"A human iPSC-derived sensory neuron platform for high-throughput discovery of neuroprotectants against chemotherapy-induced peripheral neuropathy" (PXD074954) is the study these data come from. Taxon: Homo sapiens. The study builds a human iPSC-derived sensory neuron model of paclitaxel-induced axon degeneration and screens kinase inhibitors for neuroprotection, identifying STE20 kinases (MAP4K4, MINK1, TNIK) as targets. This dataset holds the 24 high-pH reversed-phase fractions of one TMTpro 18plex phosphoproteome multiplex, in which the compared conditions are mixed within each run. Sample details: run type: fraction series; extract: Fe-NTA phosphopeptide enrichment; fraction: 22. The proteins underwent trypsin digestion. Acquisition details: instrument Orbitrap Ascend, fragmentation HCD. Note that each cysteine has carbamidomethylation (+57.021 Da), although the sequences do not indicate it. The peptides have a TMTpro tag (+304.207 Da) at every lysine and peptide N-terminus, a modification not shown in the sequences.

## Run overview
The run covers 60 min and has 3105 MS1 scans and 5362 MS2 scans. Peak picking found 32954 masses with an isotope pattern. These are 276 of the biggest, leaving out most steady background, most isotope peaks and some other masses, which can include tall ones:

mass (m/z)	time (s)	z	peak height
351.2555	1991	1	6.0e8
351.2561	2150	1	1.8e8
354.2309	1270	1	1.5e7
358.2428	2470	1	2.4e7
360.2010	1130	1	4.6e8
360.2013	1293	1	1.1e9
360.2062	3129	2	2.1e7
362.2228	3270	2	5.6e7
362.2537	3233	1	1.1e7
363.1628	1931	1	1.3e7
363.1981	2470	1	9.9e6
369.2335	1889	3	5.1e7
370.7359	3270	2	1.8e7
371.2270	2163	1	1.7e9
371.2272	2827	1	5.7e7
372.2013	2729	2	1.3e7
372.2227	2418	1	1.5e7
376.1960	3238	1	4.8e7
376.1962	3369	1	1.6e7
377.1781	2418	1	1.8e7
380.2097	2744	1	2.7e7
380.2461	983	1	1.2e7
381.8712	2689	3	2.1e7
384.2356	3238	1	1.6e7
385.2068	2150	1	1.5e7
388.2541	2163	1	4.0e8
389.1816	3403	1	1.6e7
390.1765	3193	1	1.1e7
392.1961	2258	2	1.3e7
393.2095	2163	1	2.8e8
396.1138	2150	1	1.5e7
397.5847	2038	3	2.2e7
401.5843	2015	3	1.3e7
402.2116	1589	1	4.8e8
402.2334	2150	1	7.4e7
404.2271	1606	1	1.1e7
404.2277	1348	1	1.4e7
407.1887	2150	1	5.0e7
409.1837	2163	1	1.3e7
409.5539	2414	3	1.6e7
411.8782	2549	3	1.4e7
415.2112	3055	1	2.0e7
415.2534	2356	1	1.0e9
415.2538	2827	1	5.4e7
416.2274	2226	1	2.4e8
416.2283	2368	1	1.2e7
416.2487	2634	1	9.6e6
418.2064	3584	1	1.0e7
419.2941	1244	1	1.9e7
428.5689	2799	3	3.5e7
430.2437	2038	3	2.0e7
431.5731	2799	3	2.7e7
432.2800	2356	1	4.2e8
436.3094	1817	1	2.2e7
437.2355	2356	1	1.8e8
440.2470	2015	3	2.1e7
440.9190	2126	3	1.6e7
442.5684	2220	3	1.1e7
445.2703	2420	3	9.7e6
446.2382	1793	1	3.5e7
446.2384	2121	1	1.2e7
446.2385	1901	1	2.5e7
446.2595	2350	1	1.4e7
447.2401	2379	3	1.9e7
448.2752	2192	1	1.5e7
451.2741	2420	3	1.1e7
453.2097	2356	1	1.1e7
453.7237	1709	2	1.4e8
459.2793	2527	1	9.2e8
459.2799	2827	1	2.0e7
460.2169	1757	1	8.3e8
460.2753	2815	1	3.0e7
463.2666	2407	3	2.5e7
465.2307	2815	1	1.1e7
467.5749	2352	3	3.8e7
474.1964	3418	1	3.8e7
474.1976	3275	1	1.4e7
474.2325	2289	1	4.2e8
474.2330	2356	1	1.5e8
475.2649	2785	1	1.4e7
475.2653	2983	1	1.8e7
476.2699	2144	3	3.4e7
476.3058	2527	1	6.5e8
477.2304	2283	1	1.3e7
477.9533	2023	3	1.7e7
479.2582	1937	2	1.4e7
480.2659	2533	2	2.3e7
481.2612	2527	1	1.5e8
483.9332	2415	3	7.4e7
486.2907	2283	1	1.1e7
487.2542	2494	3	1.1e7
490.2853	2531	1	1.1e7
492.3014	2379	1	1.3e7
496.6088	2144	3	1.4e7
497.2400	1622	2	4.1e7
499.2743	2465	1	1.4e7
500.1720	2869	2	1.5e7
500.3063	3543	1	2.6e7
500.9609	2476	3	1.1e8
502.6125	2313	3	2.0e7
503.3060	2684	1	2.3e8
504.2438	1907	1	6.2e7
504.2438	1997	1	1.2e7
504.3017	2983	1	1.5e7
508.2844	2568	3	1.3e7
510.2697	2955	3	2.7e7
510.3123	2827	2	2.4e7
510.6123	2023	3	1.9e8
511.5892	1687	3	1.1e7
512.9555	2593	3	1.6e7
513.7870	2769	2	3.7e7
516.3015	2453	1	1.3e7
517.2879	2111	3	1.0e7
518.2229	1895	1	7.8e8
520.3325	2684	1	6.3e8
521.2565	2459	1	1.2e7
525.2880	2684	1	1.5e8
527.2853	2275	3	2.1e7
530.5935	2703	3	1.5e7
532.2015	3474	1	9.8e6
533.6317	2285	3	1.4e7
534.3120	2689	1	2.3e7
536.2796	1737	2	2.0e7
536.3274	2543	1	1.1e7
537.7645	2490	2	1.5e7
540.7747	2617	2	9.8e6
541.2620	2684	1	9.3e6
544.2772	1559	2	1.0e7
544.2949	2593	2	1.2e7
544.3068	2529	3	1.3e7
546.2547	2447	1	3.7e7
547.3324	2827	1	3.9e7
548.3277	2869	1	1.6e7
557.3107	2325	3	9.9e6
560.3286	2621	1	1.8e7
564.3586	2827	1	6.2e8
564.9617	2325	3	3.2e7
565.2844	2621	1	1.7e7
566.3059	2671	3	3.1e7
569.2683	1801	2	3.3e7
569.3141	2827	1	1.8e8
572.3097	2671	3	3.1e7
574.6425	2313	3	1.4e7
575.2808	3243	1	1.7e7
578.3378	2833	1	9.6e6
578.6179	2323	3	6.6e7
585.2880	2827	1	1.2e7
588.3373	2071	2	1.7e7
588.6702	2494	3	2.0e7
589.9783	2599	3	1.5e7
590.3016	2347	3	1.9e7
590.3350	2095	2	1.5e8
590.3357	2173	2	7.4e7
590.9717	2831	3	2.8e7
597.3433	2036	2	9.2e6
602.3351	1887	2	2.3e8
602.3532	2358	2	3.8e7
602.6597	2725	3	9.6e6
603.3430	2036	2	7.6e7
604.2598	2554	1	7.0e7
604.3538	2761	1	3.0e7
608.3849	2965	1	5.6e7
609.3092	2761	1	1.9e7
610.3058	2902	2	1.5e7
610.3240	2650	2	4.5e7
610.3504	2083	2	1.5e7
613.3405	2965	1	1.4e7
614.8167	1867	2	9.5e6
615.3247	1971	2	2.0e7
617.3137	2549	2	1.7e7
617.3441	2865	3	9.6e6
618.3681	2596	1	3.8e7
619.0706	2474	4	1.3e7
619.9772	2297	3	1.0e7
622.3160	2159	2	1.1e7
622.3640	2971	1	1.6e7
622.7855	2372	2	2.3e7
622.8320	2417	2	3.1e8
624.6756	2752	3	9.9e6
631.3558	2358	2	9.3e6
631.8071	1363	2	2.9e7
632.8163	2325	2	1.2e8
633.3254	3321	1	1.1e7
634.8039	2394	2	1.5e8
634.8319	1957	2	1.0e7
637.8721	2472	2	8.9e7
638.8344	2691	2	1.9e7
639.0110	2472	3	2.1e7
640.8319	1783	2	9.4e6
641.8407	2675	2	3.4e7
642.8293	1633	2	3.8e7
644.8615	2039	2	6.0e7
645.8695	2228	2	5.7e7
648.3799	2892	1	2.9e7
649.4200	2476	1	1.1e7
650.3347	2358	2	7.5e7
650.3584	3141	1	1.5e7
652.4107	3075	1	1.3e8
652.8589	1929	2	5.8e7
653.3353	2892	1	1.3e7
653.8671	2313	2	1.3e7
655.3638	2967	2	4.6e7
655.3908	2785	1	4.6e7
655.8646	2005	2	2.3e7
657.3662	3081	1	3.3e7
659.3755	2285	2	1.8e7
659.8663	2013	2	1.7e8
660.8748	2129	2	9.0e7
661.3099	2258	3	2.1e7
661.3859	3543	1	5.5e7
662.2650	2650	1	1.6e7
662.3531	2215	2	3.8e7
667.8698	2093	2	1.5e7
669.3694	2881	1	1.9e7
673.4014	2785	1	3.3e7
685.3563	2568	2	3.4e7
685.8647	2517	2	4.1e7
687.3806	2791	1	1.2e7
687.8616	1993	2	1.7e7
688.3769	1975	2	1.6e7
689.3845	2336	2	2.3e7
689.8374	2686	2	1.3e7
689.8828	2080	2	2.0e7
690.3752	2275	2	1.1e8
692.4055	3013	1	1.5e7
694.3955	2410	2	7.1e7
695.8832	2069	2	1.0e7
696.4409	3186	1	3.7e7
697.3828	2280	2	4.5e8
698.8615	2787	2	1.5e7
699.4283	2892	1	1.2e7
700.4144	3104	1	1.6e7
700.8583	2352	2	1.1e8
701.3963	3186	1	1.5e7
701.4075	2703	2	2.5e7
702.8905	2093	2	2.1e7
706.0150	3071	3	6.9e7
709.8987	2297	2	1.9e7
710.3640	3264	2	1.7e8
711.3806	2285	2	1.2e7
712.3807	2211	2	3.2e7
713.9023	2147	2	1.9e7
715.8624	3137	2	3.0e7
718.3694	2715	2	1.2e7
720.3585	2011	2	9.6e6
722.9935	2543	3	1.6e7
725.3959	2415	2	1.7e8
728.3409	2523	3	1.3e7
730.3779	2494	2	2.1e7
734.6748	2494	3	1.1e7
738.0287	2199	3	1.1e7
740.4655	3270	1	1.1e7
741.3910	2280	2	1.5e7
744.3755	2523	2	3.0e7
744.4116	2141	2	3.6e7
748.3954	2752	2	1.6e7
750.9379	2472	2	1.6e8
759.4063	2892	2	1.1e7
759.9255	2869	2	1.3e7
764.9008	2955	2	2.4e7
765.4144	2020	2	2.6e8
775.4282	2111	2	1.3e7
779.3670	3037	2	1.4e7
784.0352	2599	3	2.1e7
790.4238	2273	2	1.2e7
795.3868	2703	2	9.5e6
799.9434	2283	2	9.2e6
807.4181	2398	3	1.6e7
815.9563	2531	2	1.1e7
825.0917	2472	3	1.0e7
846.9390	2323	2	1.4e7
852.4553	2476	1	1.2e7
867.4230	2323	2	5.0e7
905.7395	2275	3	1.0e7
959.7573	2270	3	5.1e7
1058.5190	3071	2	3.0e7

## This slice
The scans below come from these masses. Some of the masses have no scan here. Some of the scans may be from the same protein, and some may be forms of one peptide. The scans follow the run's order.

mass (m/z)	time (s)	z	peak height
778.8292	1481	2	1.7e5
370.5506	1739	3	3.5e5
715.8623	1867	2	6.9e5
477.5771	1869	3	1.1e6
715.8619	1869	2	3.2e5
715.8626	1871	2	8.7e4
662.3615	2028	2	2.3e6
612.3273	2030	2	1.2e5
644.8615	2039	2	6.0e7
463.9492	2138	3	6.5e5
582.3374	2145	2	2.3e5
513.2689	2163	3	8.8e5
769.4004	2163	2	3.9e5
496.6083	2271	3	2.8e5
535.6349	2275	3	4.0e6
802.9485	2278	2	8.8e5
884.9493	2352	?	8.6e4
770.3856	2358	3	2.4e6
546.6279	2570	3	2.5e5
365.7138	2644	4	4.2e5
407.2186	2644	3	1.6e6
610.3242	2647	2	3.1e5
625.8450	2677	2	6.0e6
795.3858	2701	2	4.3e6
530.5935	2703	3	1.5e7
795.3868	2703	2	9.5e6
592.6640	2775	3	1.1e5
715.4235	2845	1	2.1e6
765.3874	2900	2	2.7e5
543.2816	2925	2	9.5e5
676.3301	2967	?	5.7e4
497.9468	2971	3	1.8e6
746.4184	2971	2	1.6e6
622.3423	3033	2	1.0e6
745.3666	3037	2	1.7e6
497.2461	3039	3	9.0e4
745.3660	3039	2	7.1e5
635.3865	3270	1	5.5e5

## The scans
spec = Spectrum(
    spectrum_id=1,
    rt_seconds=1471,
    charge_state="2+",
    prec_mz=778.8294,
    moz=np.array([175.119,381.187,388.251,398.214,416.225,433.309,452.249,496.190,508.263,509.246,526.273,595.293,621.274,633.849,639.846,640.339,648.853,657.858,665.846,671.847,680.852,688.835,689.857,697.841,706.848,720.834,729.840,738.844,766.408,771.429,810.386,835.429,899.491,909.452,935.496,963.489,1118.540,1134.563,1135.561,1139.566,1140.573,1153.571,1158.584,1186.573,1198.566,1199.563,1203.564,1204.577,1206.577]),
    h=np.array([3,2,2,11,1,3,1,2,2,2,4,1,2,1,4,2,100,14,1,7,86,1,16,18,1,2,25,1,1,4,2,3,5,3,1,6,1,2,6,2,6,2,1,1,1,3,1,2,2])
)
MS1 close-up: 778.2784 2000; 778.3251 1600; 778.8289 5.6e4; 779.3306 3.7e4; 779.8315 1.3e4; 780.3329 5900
Labelled peaks: y1 +R 175.119, y4 +PGS(+79.97) 496.190, b1 +M(+15.99) 452.249, b4 +VSQ 766.408, y4-H3PO4 398.214, y5-H3PO4 526.273, b5-H3PO4 835.429, b6-H3PO4 963.489, prec-H3PO4^2 729.840
Plausible peptides:
* M(+15.99)VSQS(+79.97)QPGS(+79.97)R [95%]
* M(+15.99)VS(+79.97)QSQPGS(+79.97)R [5%]
The site of the modification is ambiguous.

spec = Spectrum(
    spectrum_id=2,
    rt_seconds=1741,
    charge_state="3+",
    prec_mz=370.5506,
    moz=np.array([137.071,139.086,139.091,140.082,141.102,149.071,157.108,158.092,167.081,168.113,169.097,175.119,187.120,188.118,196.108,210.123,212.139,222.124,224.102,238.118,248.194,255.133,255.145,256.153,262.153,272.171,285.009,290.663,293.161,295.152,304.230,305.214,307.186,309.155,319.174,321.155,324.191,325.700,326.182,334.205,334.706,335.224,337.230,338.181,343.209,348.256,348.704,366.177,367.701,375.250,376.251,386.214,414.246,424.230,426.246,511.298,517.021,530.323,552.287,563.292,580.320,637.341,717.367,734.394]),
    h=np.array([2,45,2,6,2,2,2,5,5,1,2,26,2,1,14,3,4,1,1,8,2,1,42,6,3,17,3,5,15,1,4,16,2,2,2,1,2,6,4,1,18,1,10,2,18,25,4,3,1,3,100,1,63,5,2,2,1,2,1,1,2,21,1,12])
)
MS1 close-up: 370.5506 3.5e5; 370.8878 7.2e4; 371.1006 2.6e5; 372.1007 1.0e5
Labelled peaks: y1 +R 175.119, y2 +P 272.171, y3 +A 343.209, y4 +A 414.246, y5 +P 511.298, y5^2 256.153, y6 +S(-18.01) 580.320, y6^2 290.663, y7 +G 637.341, y7^2 319.174, y8 +P 734.394, y8^2 367.701, b1 +A 376.251, b3 +PG 530.323, y1-H2O 157.108, y1-NH3 158.092, y2-NH3 255.145, y3-NH3 326.182, y6-NH3 563.292, y8-NH3 717.367, a1 348.256, int S(-18.01)P-CO 139.086, int PA-CO 141.102, int S(-18.01)P-H2O 149.071, int S(-18.01)P 167.081, int PA 169.097, int PGS(-18.01) 224.102, int S(-18.01)PA 238.118, int S(-18.01)PAA 309.155, int PGS(-18.01)P 321.155, cleaved tag 305.214
Plausible peptides:
* APGS(-18.01)PAAPR [90%]

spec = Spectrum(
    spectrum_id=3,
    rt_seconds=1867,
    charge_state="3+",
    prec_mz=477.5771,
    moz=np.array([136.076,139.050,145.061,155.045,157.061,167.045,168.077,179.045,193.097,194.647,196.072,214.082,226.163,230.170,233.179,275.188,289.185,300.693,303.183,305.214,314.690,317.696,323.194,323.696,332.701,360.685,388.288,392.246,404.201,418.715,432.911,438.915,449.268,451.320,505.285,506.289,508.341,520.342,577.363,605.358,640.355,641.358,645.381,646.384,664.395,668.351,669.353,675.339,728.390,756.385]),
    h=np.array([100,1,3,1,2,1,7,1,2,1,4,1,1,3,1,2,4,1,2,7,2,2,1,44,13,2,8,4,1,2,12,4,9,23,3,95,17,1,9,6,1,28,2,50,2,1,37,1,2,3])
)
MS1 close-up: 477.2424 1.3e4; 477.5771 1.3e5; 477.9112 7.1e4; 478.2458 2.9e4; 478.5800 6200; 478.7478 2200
Labelled peaks: y1 +K 451.320, y1^2 226.163, y2 +G 508.341, y3 +S(+79.97) 675.339, b1 +S 392.246, b2 +G 449.268, b3 +G 506.289, b4 +Y 669.353, b5 +S 756.385, y3-H3PO4 577.363, y3-H3PO4^2 289.185, y4-H3PO4 664.395, y4-H3PO4^2 332.701, a4 641.358, a5 728.390, imm Y 136.076, cleaved tag 305.214
Plausible peptides:
* SGGYSS(+79.97)GK [99%]

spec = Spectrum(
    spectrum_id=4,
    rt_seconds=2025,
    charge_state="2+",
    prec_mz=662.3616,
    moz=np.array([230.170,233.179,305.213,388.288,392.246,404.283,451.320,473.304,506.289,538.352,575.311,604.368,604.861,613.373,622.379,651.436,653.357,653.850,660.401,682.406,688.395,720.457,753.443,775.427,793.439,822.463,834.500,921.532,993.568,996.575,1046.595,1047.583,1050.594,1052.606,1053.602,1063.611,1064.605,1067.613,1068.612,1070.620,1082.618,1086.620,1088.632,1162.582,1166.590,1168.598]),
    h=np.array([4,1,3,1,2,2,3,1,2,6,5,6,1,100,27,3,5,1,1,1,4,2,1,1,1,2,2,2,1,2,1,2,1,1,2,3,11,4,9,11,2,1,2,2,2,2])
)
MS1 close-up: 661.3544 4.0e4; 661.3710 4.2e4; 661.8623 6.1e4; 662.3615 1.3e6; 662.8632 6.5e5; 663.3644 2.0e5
Labelled peaks: y1 +K 451.320, y2 +S 538.352, y4 +GS 682.406, y5 +A 753.443, b1 +V 404.283, y6-H3PO4 822.463, b2-H3PO4 473.304, b5-H3PO4 688.395, b6-H3PO4 775.427, prec-H3PO4^2 613.373, prec-H2O^2 653.357, prec-NH3^2 653.850, cleaved tag 305.213
Plausible peptides:
* VS(+79.97)AGSSK [99%]

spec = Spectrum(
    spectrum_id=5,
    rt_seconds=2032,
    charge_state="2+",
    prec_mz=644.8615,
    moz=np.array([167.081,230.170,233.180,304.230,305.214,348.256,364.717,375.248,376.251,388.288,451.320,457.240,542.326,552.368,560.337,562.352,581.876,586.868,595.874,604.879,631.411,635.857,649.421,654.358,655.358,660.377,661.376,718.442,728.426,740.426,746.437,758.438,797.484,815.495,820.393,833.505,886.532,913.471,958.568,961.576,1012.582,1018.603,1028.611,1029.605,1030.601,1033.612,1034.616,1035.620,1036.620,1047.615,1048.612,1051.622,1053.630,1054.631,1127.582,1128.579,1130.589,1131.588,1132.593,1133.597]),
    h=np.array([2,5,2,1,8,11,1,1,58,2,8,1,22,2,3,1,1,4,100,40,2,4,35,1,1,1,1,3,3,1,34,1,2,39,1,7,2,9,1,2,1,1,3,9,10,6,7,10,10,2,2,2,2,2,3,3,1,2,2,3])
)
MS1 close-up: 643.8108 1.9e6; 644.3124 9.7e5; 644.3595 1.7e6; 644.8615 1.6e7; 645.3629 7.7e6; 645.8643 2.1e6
Labelled peaks: none made
Plausible peptides: not identified

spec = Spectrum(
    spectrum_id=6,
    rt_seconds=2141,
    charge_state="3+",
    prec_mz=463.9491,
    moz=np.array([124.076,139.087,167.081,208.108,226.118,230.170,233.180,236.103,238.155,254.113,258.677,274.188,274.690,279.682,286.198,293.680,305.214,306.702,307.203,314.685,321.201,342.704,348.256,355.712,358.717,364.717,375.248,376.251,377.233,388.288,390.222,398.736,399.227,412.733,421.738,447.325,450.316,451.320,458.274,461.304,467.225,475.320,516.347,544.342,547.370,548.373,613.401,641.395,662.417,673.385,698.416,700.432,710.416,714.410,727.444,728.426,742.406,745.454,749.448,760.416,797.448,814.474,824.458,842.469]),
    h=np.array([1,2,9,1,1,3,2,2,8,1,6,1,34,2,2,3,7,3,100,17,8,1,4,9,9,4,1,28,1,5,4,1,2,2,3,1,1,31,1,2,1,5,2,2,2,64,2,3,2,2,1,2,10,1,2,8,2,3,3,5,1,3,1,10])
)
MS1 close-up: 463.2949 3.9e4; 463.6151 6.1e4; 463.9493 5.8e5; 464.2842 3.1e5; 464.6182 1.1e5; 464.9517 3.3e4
Labelled peaks: y1 +K 451.320, y2 +P 548.373, y2^2 274.690, y3 +N 662.417, y4 +S 749.448, b1 +A 376.251, b2 +V 475.320, b3 +S(-18.01) 544.342, b4 +P 641.395, b5 +S 728.426, b6 +N 842.469, b5-H2O 710.416, b6-H2O 824.458, a1 348.256, a2 447.325, a3 516.347, a4 613.401, a5 700.432, a6 814.474, prec-NH3^3 458.274, int S(-18.01)P-CO 139.087, int S(-18.01)P 167.081, int S(-18.01)PS-H2O 236.103, int S(-18.01)PS 254.113, cleaved tag 305.214
Plausible peptides:
* AVS(-18.01)PSNPK [85%]
* other [15%]

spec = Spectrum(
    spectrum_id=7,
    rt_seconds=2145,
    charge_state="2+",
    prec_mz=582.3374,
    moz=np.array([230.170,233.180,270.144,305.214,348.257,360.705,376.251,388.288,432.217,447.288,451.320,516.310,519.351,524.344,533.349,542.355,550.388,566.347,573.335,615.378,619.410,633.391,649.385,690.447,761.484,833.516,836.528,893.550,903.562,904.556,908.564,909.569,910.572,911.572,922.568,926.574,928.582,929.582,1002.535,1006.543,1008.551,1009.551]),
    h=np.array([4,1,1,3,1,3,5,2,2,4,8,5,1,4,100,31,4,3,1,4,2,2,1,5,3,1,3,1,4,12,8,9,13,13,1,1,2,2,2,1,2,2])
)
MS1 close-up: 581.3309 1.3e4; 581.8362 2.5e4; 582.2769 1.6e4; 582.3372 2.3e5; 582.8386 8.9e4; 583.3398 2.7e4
Labelled peaks: none made
Plausible peptides: unassigned

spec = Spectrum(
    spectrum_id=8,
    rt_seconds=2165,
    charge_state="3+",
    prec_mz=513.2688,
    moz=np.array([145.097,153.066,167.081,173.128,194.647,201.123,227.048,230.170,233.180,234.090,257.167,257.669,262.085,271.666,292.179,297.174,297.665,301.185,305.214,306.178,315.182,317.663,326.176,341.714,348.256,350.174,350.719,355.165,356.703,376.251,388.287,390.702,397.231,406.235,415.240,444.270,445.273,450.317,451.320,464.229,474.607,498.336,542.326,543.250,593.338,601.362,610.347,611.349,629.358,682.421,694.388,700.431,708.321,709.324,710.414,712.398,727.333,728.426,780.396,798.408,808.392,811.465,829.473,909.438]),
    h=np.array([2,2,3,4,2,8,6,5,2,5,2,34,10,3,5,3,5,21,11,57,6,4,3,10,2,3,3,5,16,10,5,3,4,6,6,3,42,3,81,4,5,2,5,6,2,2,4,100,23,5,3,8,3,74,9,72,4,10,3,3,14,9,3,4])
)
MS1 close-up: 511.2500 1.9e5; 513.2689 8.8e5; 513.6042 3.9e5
Labelled peaks: y1 +K 451.320, y2 +C 611.349, y2^2 306.178, y3 +T 712.398, y3^2 356.703, y4 +V 811.465, y4^2 406.235, b1 +A 376.251, b2 +S(+79.97) 543.250, b4 +PS 727.333, y2-H2O 593.338, y2-NH3^2 297.665, y3-H2O 694.388, y4-H2O^2 397.231, b2-H3PO4 445.273, b3-H3PO4 542.326, b4-H3PO4 629.358, b4-H2O 709.324, b5-H3PO4 728.426, b5-H2O 808.392, b6-H3PO4 829.473, b6-H2O 909.438, a1 348.256, int VT-CO 173.128, int VT 201.123, int TC-CO 234.090, int TC 262.085, cleaved tag 305.214
Plausible peptides:
* AS(+79.97)PSVTCK [99%]

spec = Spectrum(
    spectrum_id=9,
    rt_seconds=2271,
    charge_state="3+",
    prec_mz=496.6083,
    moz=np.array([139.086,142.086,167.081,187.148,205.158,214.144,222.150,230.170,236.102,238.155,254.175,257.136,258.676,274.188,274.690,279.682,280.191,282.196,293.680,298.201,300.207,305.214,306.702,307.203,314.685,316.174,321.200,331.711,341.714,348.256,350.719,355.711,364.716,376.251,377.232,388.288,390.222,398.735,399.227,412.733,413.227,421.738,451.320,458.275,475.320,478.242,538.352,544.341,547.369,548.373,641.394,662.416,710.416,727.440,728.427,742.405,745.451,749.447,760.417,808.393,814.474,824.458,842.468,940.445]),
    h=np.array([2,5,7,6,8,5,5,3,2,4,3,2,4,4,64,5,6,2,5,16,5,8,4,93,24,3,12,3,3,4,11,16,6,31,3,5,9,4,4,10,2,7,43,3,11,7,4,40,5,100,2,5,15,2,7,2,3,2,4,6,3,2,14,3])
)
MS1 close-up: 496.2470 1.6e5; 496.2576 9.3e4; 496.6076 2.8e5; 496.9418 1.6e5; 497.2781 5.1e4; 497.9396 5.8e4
Relative to scan 6, the neutral mass is about 97.98 Da heavier. The peaks in common include that scan's b1, b2, y1, y2, y2^2, y3 and y4. Moved by the same mass: scan 6's b6 to 940.445.
Labelled peaks: y1 +K 451.320, y2 +P 548.373, y2^2 274.690, y3 +N 662.416, y3^2 331.711, y4 +S 749.447, b1 +A 376.251, b2 +V 475.320, b6 940.445, b3-H3PO4 544.341, b4-H3PO4 641.394, b5-H3PO4 728.427, b5-H2O 808.393, b6-H3PO4 842.468, a1 348.256, cleaved tag 305.214
Plausible peptides:
* AVS(+79.97)PSNPK [99%]

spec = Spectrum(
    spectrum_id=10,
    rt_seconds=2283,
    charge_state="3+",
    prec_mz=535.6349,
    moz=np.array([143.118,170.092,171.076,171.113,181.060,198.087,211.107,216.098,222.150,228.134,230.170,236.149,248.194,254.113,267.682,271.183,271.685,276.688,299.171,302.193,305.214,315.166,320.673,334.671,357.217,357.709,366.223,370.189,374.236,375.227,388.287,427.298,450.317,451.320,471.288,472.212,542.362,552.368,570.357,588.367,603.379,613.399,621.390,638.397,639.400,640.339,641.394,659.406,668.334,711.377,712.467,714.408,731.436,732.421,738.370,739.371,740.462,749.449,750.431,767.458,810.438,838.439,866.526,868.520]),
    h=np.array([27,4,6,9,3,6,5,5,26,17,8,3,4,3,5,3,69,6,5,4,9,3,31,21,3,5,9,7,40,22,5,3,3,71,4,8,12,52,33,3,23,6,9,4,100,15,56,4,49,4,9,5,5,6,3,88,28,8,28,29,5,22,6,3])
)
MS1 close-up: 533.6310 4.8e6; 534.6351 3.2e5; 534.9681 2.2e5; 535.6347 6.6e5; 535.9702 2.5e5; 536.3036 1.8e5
Labelled peaks: y1 +K 451.320, y2 +T 552.368, y2^2 276.688, y3 +S 639.400, y4 +Q 767.458, y5 +V 866.526, b1 +S(+79.97) 472.212, b3 +PV 668.334, b4 +A 739.371, b5 +V 838.439, y2-H2O^2 267.682, y3-H2O 621.390, y4-H2O 749.449, y4-NH3 750.431, y4-H2O^2 375.227, b2-H3PO4 471.288, b3-H3PO4 570.357, b4-H3PO4 641.394, b5-H3PO4 740.462, b6-H3PO4 868.520, a3 640.339, a4 711.377, a5 810.438, int VA-CO 143.118, int VA 171.113, int QS-H2O 198.087, int QS 216.098, int VQ 228.134, int AVQ 299.171, int VQS 315.166, cleaved tag 305.214
Plausible peptides:
* S(+79.97)PVAVQSTK [99%]

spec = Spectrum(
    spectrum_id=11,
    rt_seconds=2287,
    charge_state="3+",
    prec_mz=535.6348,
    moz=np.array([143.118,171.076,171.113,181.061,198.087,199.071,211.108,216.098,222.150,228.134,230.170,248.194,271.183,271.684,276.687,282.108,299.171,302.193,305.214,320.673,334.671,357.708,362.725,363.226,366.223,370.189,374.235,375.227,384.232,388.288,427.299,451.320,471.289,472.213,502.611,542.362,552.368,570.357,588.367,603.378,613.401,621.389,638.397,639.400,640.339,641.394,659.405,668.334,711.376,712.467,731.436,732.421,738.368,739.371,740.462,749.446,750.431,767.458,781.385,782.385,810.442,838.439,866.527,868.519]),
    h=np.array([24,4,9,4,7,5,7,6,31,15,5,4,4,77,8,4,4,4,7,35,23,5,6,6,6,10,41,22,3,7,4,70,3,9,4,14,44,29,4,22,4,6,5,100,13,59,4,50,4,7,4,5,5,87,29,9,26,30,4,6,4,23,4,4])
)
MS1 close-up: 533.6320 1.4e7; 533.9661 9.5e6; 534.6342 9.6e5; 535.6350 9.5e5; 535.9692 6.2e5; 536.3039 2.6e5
The same precursor as scan 10 and at about the same time. The peaks in common include that scan's b4, b5, y1, y2, y2^2, y3, y4 and y5.
Labelled peaks: y1 +K 451.320, y2 +T 552.368, y2^2 276.687, y3 +S 639.400, y4 +Q 767.458, y4^2 384.232, y5 +V 866.527, b1 +S(+79.97) 472.213, b3 +PV 668.334, b4 +A 739.371, b5 +V 838.439, y3-H2O 621.389, y4-H2O 749.446, y4-NH3 750.431, y4-H2O^2 375.227, b2-H3PO4 471.289, b3-H3PO4 570.357, b4-H3PO4 641.394, b5-H3PO4 740.462, b6-H3PO4 868.519, a3 640.339, a4 711.376, a5 810.442, int VA-CO 143.118, int VA 171.113, int QS-H2O 198.087, int QS 216.098, int VQ 228.134, int AVQ 299.171, cleaved tag 305.214
Plausible peptides:
* S(+79.97)PVAVQSTK [99%]

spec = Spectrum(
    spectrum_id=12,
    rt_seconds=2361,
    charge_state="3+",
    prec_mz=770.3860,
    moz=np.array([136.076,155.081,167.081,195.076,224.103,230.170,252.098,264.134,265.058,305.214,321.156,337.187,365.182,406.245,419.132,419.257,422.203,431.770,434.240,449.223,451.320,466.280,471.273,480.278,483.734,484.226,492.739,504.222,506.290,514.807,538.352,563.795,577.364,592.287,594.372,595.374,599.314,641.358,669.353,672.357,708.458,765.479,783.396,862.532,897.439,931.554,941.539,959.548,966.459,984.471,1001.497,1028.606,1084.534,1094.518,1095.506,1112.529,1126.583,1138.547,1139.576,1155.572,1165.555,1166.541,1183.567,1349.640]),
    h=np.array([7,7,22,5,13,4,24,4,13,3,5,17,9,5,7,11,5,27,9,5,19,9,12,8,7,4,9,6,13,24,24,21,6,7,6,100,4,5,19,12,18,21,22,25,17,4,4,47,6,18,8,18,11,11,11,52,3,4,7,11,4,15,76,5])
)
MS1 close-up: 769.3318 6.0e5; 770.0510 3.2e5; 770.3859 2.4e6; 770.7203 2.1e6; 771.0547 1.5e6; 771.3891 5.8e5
Labelled peaks: y1 +K 451.320, y2 +S 538.352, y3 +G 595.374, y4 +L 708.458, y5 +G 765.479, y6 +P 862.532, y6^2 431.770, y8 +PS(+79.97) 1126.583, y8^2 563.795, y9^2 +A 599.314, b1 +N 419.257, b2 +S 506.290, b3 +Y 669.353, b4 +N 783.396, b5 +N 897.439, b6 +S 984.471, b7 +Q 1112.529, b8 +A 1183.567, y3-H2O 577.364, y7-H3PO4 931.554, y7-H3PO4^2 466.280, y8-H3PO4 1028.606, y8-H3PO4^2 514.807, b6-H2O 966.459, b7-H2O 1094.518, b7-NH3 1095.506, b8-H2O 1165.555, b8-NH3 1166.541, b10-H3PO4 1349.640, a3 641.358, a7 1084.534, a8 1155.572, int PG 155.081, int PS(+79.97) 265.058, int PS(+79.97)PG 419.132, imm Y 136.076, cleaved tag 305.214
Plausible peptides:
* NSYNNSQAPS(+79.97)PGLGSK [99%]

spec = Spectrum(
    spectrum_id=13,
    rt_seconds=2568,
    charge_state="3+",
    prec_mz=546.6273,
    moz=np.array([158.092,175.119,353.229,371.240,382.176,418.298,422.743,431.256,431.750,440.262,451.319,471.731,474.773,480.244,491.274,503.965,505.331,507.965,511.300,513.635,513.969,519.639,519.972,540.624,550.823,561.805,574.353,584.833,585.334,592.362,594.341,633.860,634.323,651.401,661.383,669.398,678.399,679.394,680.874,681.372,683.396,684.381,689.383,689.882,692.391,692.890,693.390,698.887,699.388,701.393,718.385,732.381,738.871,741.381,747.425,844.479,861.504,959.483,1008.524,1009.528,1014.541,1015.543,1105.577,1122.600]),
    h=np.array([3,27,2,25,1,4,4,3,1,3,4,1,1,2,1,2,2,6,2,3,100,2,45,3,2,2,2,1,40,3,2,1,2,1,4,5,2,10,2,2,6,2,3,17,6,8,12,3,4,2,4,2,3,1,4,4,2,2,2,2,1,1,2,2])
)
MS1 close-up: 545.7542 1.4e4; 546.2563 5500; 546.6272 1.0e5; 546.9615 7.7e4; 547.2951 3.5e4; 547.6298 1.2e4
Labelled peaks: y1 +R 175.119, y3 +PV 371.240, y8 959.483, y8^2 480.244, b1 +L 418.298, b2 +S 505.331, b3 +S 592.362, b4 +S 679.394, b8^2 550.823, b9^2 +S(+79.97) 634.323, b11^2 +PV 732.381, y1-NH3 158.092, y3-H2O 353.229, y4-H3PO4 440.262, y5-H3PO4 511.300, y8-H3PO4 861.504, y8-H3PO4^2 431.256, y8-NH3^2 471.731, y9-H3PO4^2 474.773, y11-H3PO4 1122.600, y11-H3PO4^2 561.805, b3-H2O 574.353, b4-H2O 661.383, b9-H3PO4^2 585.334, b10-H3PO4^2 633.860, b11-H3PO4^2 683.396, a4 651.401, prec-H3PO4^3 513.969, prec-H2O^3 540.624
Plausible peptides:
* LSSSPPRAS(+79.97)PVR [99%]

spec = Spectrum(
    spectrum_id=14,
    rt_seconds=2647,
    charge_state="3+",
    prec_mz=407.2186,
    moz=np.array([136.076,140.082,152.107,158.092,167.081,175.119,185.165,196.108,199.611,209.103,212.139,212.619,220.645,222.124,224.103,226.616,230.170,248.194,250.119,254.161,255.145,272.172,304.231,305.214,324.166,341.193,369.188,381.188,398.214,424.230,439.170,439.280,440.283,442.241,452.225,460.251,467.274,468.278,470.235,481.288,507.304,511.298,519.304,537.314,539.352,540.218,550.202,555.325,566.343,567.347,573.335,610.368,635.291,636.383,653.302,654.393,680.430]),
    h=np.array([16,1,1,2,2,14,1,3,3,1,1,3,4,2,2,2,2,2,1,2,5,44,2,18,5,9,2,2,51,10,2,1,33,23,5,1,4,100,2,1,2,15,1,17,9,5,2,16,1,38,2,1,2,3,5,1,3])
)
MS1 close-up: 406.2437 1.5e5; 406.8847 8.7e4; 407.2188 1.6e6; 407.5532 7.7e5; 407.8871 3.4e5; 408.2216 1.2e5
Labelled peaks: y1 +R 175.119, y2 +P 272.172, y3 +S(+79.97) 439.170, y4 +T 540.218, y5 +L 653.302, b1 +Y 468.278, b2 +V 567.347, b3 +L 680.430, y1-NH3 158.092, y2-H2O 254.161, y2-NH3 255.145, y3-H3PO4 341.193, y4-H3PO4 442.241, y5-H3PO4 555.325, y5-H2O 635.291, y6-H3PO4 654.393, a1 440.283, a2 539.352, imm Y 136.076, cleaved tag 305.214
Plausible peptides:
* YVLTS(+79.97)PR [99%]

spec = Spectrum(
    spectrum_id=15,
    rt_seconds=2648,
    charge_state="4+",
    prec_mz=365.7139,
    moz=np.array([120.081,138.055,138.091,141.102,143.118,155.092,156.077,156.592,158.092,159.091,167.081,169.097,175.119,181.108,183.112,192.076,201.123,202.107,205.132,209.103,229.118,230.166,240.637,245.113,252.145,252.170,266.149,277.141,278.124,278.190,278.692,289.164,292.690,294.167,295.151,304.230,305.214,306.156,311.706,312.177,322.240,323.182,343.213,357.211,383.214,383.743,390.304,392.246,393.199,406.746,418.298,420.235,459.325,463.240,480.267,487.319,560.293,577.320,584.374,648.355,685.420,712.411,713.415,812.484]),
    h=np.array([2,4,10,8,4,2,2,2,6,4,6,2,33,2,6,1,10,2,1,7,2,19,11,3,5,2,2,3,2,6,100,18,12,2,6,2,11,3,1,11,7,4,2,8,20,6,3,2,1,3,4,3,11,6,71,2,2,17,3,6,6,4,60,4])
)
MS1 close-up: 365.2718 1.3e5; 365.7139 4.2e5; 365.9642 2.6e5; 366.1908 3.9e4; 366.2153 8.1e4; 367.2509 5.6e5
Labelled peaks: y1 +R 175.119, y2 +H 312.177, y2^2 156.592, y3 +A 383.214, y4 +P 480.267, y4^2 240.637, y5 +P 577.320, y5^2 289.164, y6 +A 648.355, b1 +L 418.298, b2 +S(-18.01) 487.319, b3 +P 584.374, b4 +E 713.415, b5 +V 812.484, y1-NH3 158.092, y2-H2O 294.167, y2-NH3 295.151, y4-NH3 463.240, y5-NH3 560.293, a1 390.304, a2 459.325, a4 685.420, int AP-CO 141.102, int S(-18.01)P 167.081, int AP 169.097, int AH-CO 181.108, int EV-CO 201.123, int AH 209.103, int EV 229.118, int APP 266.149, int PAH 306.156, cleaved tag 305.214
Plausible peptides:
* LS(-18.01)PEVAPPAHR [90%]

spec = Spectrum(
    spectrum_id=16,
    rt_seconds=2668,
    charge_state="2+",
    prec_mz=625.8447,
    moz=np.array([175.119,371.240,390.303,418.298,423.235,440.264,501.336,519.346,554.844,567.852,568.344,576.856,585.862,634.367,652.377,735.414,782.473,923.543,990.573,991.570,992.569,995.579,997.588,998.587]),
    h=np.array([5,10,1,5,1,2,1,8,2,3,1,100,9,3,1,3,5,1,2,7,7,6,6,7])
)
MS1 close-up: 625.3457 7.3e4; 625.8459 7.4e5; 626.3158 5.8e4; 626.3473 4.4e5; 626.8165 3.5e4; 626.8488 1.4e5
Labelled peaks: y1 +R 175.119, y3 +PV 371.240, b1 +L 418.298, b2 +T 519.346, y4-H3PO4 440.264, y6-H3PO4 634.367, y7-H3PO4 735.414, b2-H2O 501.336, b5-H3PO4 782.473, a1 390.303, prec-H3PO4^2 576.856
Plausible peptides:
* LTPPS(+79.97)PVR [95%]

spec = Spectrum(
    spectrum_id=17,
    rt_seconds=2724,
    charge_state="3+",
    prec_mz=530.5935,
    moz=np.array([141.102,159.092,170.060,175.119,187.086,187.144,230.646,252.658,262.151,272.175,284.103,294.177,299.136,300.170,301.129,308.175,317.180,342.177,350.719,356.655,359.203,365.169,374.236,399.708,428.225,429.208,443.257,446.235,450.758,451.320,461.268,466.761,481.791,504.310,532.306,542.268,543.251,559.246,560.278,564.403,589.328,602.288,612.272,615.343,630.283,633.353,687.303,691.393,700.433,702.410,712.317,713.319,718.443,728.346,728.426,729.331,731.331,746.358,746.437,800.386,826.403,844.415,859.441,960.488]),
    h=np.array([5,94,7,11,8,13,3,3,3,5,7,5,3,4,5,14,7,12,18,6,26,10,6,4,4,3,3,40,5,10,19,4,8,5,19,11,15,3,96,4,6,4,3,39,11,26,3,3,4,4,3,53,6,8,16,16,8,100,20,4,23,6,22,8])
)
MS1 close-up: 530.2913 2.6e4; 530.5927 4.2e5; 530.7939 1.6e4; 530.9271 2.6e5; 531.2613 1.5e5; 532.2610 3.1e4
Labelled peaks: y1 +R 175.119, y2 +S 262.151, y3 +P 359.203, y4 +S 446.235, y5 +N 560.278, y6 +W 746.358, y7 +L 859.441, y8 +T 960.488, b2 +S(+79.97)S 559.246, b3 +A 630.283, b4 +T 731.331, b5 +L 844.415, y3-NH3 342.177, y4-H2O 428.225, y4-NH3 429.208, y5-H2O 542.268, y5-NH3 543.251, y6-H2O 728.346, y6-NH3 729.331, y6-NH3^2 365.169, b2-H3PO4 461.268, b3-H3PO4 532.306, b3-H2O 612.272, b4-H3PO4 633.353, b4-H2O 713.319, b5-H3PO4 746.437, b5-H2O 826.403, a3 602.288, int LW-CO 272.175, int NSP 299.136, int LW 300.170, int WN 301.129, imm W 159.092
Plausible peptides:
* S(+79.97)SATLWNSPSR [90%]
* SS(+79.97)ATLWNSPSR [10%]
The site of the modification is ambiguous.

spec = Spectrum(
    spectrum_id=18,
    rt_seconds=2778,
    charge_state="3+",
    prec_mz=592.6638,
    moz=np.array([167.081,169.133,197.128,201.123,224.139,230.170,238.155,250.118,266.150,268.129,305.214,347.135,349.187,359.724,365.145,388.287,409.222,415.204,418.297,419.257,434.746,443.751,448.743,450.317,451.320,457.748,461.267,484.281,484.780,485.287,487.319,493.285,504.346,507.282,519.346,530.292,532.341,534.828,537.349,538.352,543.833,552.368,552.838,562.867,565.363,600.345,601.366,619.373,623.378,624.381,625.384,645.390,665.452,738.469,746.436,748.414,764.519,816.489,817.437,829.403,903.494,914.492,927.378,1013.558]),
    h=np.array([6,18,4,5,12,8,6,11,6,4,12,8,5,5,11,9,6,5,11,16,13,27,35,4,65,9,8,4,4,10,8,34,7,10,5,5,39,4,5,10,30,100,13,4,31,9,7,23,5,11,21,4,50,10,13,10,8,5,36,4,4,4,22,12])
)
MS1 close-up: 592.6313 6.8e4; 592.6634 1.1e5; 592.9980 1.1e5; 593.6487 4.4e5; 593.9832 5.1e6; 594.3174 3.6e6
Labelled peaks: y1 +K 451.320, y2 +T 552.368, y3 +I 665.452, y4 +V 764.519, b1 +N 419.257, b2 +L 532.341, b3 +S 619.373, b4 +E 748.414, b3-H2O 601.366, b5-H3PO4 817.437, b6-H3PO4 914.492, b7-H3PO4 1013.558, a2 504.346, int PV-CO 169.133, int PV 197.128, int LS 201.123, cleaved tag 305.214
Plausible peptides:
* NLSES(+79.97)PVITK [99%]

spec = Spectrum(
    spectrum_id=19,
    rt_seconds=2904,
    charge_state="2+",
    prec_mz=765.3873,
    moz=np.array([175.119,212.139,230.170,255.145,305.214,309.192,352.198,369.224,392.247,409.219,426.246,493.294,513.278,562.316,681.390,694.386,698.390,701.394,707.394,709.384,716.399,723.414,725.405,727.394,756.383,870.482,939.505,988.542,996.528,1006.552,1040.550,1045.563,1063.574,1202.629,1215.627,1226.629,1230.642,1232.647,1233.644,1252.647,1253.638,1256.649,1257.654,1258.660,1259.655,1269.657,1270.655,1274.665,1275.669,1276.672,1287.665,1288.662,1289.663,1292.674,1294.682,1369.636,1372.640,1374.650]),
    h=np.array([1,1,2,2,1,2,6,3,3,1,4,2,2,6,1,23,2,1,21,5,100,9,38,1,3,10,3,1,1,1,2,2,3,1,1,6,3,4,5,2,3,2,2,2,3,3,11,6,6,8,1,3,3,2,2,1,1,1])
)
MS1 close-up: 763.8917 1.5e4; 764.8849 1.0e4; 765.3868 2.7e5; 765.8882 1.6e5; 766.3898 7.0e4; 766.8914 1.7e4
Labelled peaks: y1 +R 175.119, y3 +PP 369.224, y4 +G 426.246, y5 +S 513.278, y7 +PL 723.414, y8 +F 870.482, b1 +S 392.247, b2 +T 493.294, y2-NH3 255.145, y3-NH3 352.198, y4-NH3 409.219, y9-H3PO4 939.505, y10-H3PO4 1040.550, b3-H3PO4 562.316, b4-H3PO4 709.384, b7-H3PO4 1006.552, b8-H3PO4 1063.574, prec-H3PO4^2 716.399, prec-H2O^2 756.383, cleaved tag 305.214
Plausible peptides:
* STS(+79.97)FPLSGPPR [99%]

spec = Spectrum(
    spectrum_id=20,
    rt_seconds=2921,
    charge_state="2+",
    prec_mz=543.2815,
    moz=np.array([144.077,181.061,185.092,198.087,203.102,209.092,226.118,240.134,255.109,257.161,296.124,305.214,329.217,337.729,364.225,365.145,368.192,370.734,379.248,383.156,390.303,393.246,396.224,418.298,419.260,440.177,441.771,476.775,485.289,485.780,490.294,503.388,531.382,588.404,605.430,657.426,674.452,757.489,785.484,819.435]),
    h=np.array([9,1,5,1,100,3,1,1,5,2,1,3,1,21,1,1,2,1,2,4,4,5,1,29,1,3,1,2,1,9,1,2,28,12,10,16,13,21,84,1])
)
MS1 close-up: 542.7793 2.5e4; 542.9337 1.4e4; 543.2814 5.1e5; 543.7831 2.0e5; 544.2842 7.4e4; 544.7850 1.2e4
Labelled peaks: y2 +PS 203.102, b1 +L 418.298, b2 +L 531.382, b3 +G 588.404, y2-H2O 185.092, b4-H3PO4 657.426, b5-H3PO4 785.484, a1 390.303, a2 503.388, int QP 226.118, cleaved tag 305.214
Plausible peptides:
* LLGS(+79.97)QPS [98%]

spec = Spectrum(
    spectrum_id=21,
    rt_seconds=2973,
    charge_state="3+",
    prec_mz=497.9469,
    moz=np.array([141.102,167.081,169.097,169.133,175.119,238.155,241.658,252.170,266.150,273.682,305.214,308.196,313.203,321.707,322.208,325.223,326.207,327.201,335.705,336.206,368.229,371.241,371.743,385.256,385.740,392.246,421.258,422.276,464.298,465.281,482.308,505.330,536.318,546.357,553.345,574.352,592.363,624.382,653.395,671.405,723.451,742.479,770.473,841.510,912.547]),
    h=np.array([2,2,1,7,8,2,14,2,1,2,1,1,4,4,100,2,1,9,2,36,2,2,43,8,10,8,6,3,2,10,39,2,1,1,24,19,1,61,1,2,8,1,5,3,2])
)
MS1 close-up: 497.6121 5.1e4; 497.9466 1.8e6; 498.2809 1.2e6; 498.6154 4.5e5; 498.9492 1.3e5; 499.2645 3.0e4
Labelled peaks: y1 +R 175.119, y3 +PL 385.256, y4 +P 482.308, y4^2 241.658, y5 +A 553.345, y6 +A 624.382, y7 +V 723.451, b1 +S 392.246, b2 +L 505.330, y3-NH3 368.229, y4-H2O 464.298, y5-NH3 536.318, b3-H3PO4 574.352, b4-H3PO4 671.405, b5-H3PO4 770.473, b6-H3PO4 841.510, b7-H3PO4 912.547, int AP-CO 141.102, int AP 169.097, int APP 266.150, int PPL 308.196, cleaved tag 305.214
Plausible peptides:
* SLS(+79.97)PVAAPPLR [99%]

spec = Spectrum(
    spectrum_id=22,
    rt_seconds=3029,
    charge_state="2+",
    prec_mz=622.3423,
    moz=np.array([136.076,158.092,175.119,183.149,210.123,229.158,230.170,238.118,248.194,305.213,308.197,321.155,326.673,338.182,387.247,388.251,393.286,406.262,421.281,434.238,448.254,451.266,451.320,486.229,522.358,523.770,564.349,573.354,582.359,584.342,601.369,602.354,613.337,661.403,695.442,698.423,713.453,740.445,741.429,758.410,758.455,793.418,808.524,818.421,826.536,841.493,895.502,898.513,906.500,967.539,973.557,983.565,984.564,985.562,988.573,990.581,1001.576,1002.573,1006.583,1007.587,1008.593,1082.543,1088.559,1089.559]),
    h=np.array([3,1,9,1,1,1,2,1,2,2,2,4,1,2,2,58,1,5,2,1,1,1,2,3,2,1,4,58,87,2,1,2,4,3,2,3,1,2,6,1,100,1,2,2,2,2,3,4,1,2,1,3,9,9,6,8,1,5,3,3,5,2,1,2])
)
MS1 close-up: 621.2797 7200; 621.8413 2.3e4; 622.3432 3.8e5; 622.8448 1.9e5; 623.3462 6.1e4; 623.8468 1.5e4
Labelled peaks: y1 +R 175.119, y2 +Y 338.182, y3 +L 451.266, y4 +L 564.349, y5 +P 661.403, y6 +P 758.455, b1 +T(+79.97) 486.229, b4 +PPL 793.418, b5 +L 906.500, y1-NH3 158.092, y2-NH3 321.155, y3-NH3 434.238, y6-NH3 741.429, b3-H3PO4 582.359, b4-H3PO4 695.442, b5-H3PO4 808.524, prec-H3PO4^2 573.354, prec-H2O^2 613.337, int PPL 308.197, int PPLL 421.281, int PPLLY 584.342, imm Y 136.076, cleaved tag 305.213
Plausible peptides:
* T(+79.97)PPLLYR [99%]

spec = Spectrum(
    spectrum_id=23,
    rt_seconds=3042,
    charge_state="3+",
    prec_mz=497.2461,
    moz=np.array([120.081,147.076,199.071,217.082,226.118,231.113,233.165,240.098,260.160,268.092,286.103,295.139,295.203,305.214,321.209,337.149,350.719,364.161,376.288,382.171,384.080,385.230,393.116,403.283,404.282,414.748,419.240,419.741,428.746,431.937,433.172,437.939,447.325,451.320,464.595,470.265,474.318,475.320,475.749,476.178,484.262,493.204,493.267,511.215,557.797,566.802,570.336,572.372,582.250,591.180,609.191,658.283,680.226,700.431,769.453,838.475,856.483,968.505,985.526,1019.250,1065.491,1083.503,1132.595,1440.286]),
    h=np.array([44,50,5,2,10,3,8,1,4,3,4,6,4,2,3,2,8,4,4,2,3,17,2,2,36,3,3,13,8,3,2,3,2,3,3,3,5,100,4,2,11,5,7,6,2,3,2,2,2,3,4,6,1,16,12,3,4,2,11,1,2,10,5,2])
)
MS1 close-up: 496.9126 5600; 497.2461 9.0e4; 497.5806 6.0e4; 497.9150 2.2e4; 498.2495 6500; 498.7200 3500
Labelled peaks: y2 +GA 147.076, y3 +I 260.160, b1 +V 404.282, b2 +A 475.320, b3 +P 572.372, b4 +Q 700.431, b7 +S(+79.97)SE 1083.503, b5-H3PO4 769.453, b6-H3PO4 856.483, b7-H3PO4 985.526, b7-H2O 1065.491, b8-H3PO4 1132.595, a1 376.288, a2 447.325, int SE-H2O 199.071, int SE 217.082, int PQ 226.118, int S(+79.97)SE 384.080, int PQS(+79.97) 393.116, int PQS(+79.97)SE 609.191, imm F 120.081, cleaved tag 305.214
Plausible peptides:
* VAPQS(+79.97)SEFIGA [98%]

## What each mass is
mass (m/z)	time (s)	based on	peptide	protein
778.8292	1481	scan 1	M(+15.99)VSQS(+79.97)QPGS(+79.97)R (site uncertain)	CLASP2
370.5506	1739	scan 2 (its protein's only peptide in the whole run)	APGS(-18.01)PAAPR	NPDC1 (rests on one peptide)
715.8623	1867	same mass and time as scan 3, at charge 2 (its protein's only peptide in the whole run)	SGGYSS(+79.97)GK	PDIA6 (rests on one peptide)
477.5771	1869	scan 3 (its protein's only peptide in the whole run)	SGGYSS(+79.97)GK	PDIA6 (rests on one peptide)
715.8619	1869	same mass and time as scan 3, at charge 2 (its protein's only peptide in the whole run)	SGGYSS(+79.97)GK	PDIA6 (rests on one peptide)
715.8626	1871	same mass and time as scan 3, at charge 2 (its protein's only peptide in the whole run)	SGGYSS(+79.97)GK	PDIA6 (rests on one peptide)
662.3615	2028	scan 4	VS(+79.97)AGSSK	CLASP2
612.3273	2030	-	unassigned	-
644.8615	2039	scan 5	unassigned	-
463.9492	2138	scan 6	AVS(-18.01)PSNPK	MAP7
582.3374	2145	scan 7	unassigned	-
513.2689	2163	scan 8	AS(+79.97)PSVTCK	ZNF609
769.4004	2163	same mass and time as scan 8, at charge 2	AS(+79.97)PSVTCK	ZNF609
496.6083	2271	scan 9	AVS(+79.97)PSNPK	MAP7
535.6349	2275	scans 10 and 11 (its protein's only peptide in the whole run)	S(+79.97)PVAVQSTK	ECH1 (rests on one peptide)
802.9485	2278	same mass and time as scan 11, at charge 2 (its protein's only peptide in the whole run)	S(+79.97)PVAVQSTK	ECH1 (rests on one peptide)
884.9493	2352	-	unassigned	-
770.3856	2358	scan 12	NSYNNSQAPS(+79.97)PGLGSK	AFF4
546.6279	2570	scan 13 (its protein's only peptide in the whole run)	LSSSPPRAS(+79.97)PVR	USP20 (rests on one peptide)
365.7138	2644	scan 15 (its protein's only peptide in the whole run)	LS(-18.01)PEVAPPAHR	SNIP1 (rests on one peptide)
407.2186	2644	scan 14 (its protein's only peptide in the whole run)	YVLTS(+79.97)PR	CCDC177 (rests on one peptide)
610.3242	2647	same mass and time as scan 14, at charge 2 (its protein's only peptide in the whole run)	YVLTS(+79.97)PR	CCDC177 (rests on one peptide)
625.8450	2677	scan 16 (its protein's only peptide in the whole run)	LTPPS(+79.97)PVR	PPP1R35 (rests on one peptide)
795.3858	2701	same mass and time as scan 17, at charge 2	S(+79.97)SATLWNSPSR (site uncertain)	MAP7D1
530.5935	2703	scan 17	S(+79.97)SATLWNSPSR (site uncertain)	MAP7D1
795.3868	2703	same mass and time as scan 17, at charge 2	S(+79.97)SATLWNSPSR (site uncertain)	MAP7D1
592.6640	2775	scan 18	NLSES(+79.97)PVITK	BPTF
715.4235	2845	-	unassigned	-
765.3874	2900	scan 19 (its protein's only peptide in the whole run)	STS(+79.97)FPLSGPPR	RUBCN (rests on one peptide)
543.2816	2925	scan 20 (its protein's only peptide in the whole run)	LLGS(+79.97)QPS	UBQLN1 (or a close relative) (rests on one peptide)
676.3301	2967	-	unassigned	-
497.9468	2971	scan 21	SLS(+79.97)PVAAPPLR	RBM15B
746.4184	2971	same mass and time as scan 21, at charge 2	SLS(+79.97)PVAAPPLR	RBM15B
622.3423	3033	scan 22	T(+79.97)PPLLYR	RBM15
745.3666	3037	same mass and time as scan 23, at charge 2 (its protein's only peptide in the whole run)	VAPQS(+79.97)SEFIGA	EGFR (rests on one peptide)
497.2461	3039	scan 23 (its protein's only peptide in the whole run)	VAPQS(+79.97)SEFIGA	EGFR (rests on one peptide)
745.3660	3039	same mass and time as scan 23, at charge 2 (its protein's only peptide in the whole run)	VAPQS(+79.97)SEFIGA	EGFR (rests on one peptide)
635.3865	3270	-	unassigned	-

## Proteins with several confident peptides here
- Scans 1 and 4: 2 peptides of CLIP-associating protein 2 (CLASP2, O75122). These scans cover residues 351-357 and 451-460 of its 1294 residues.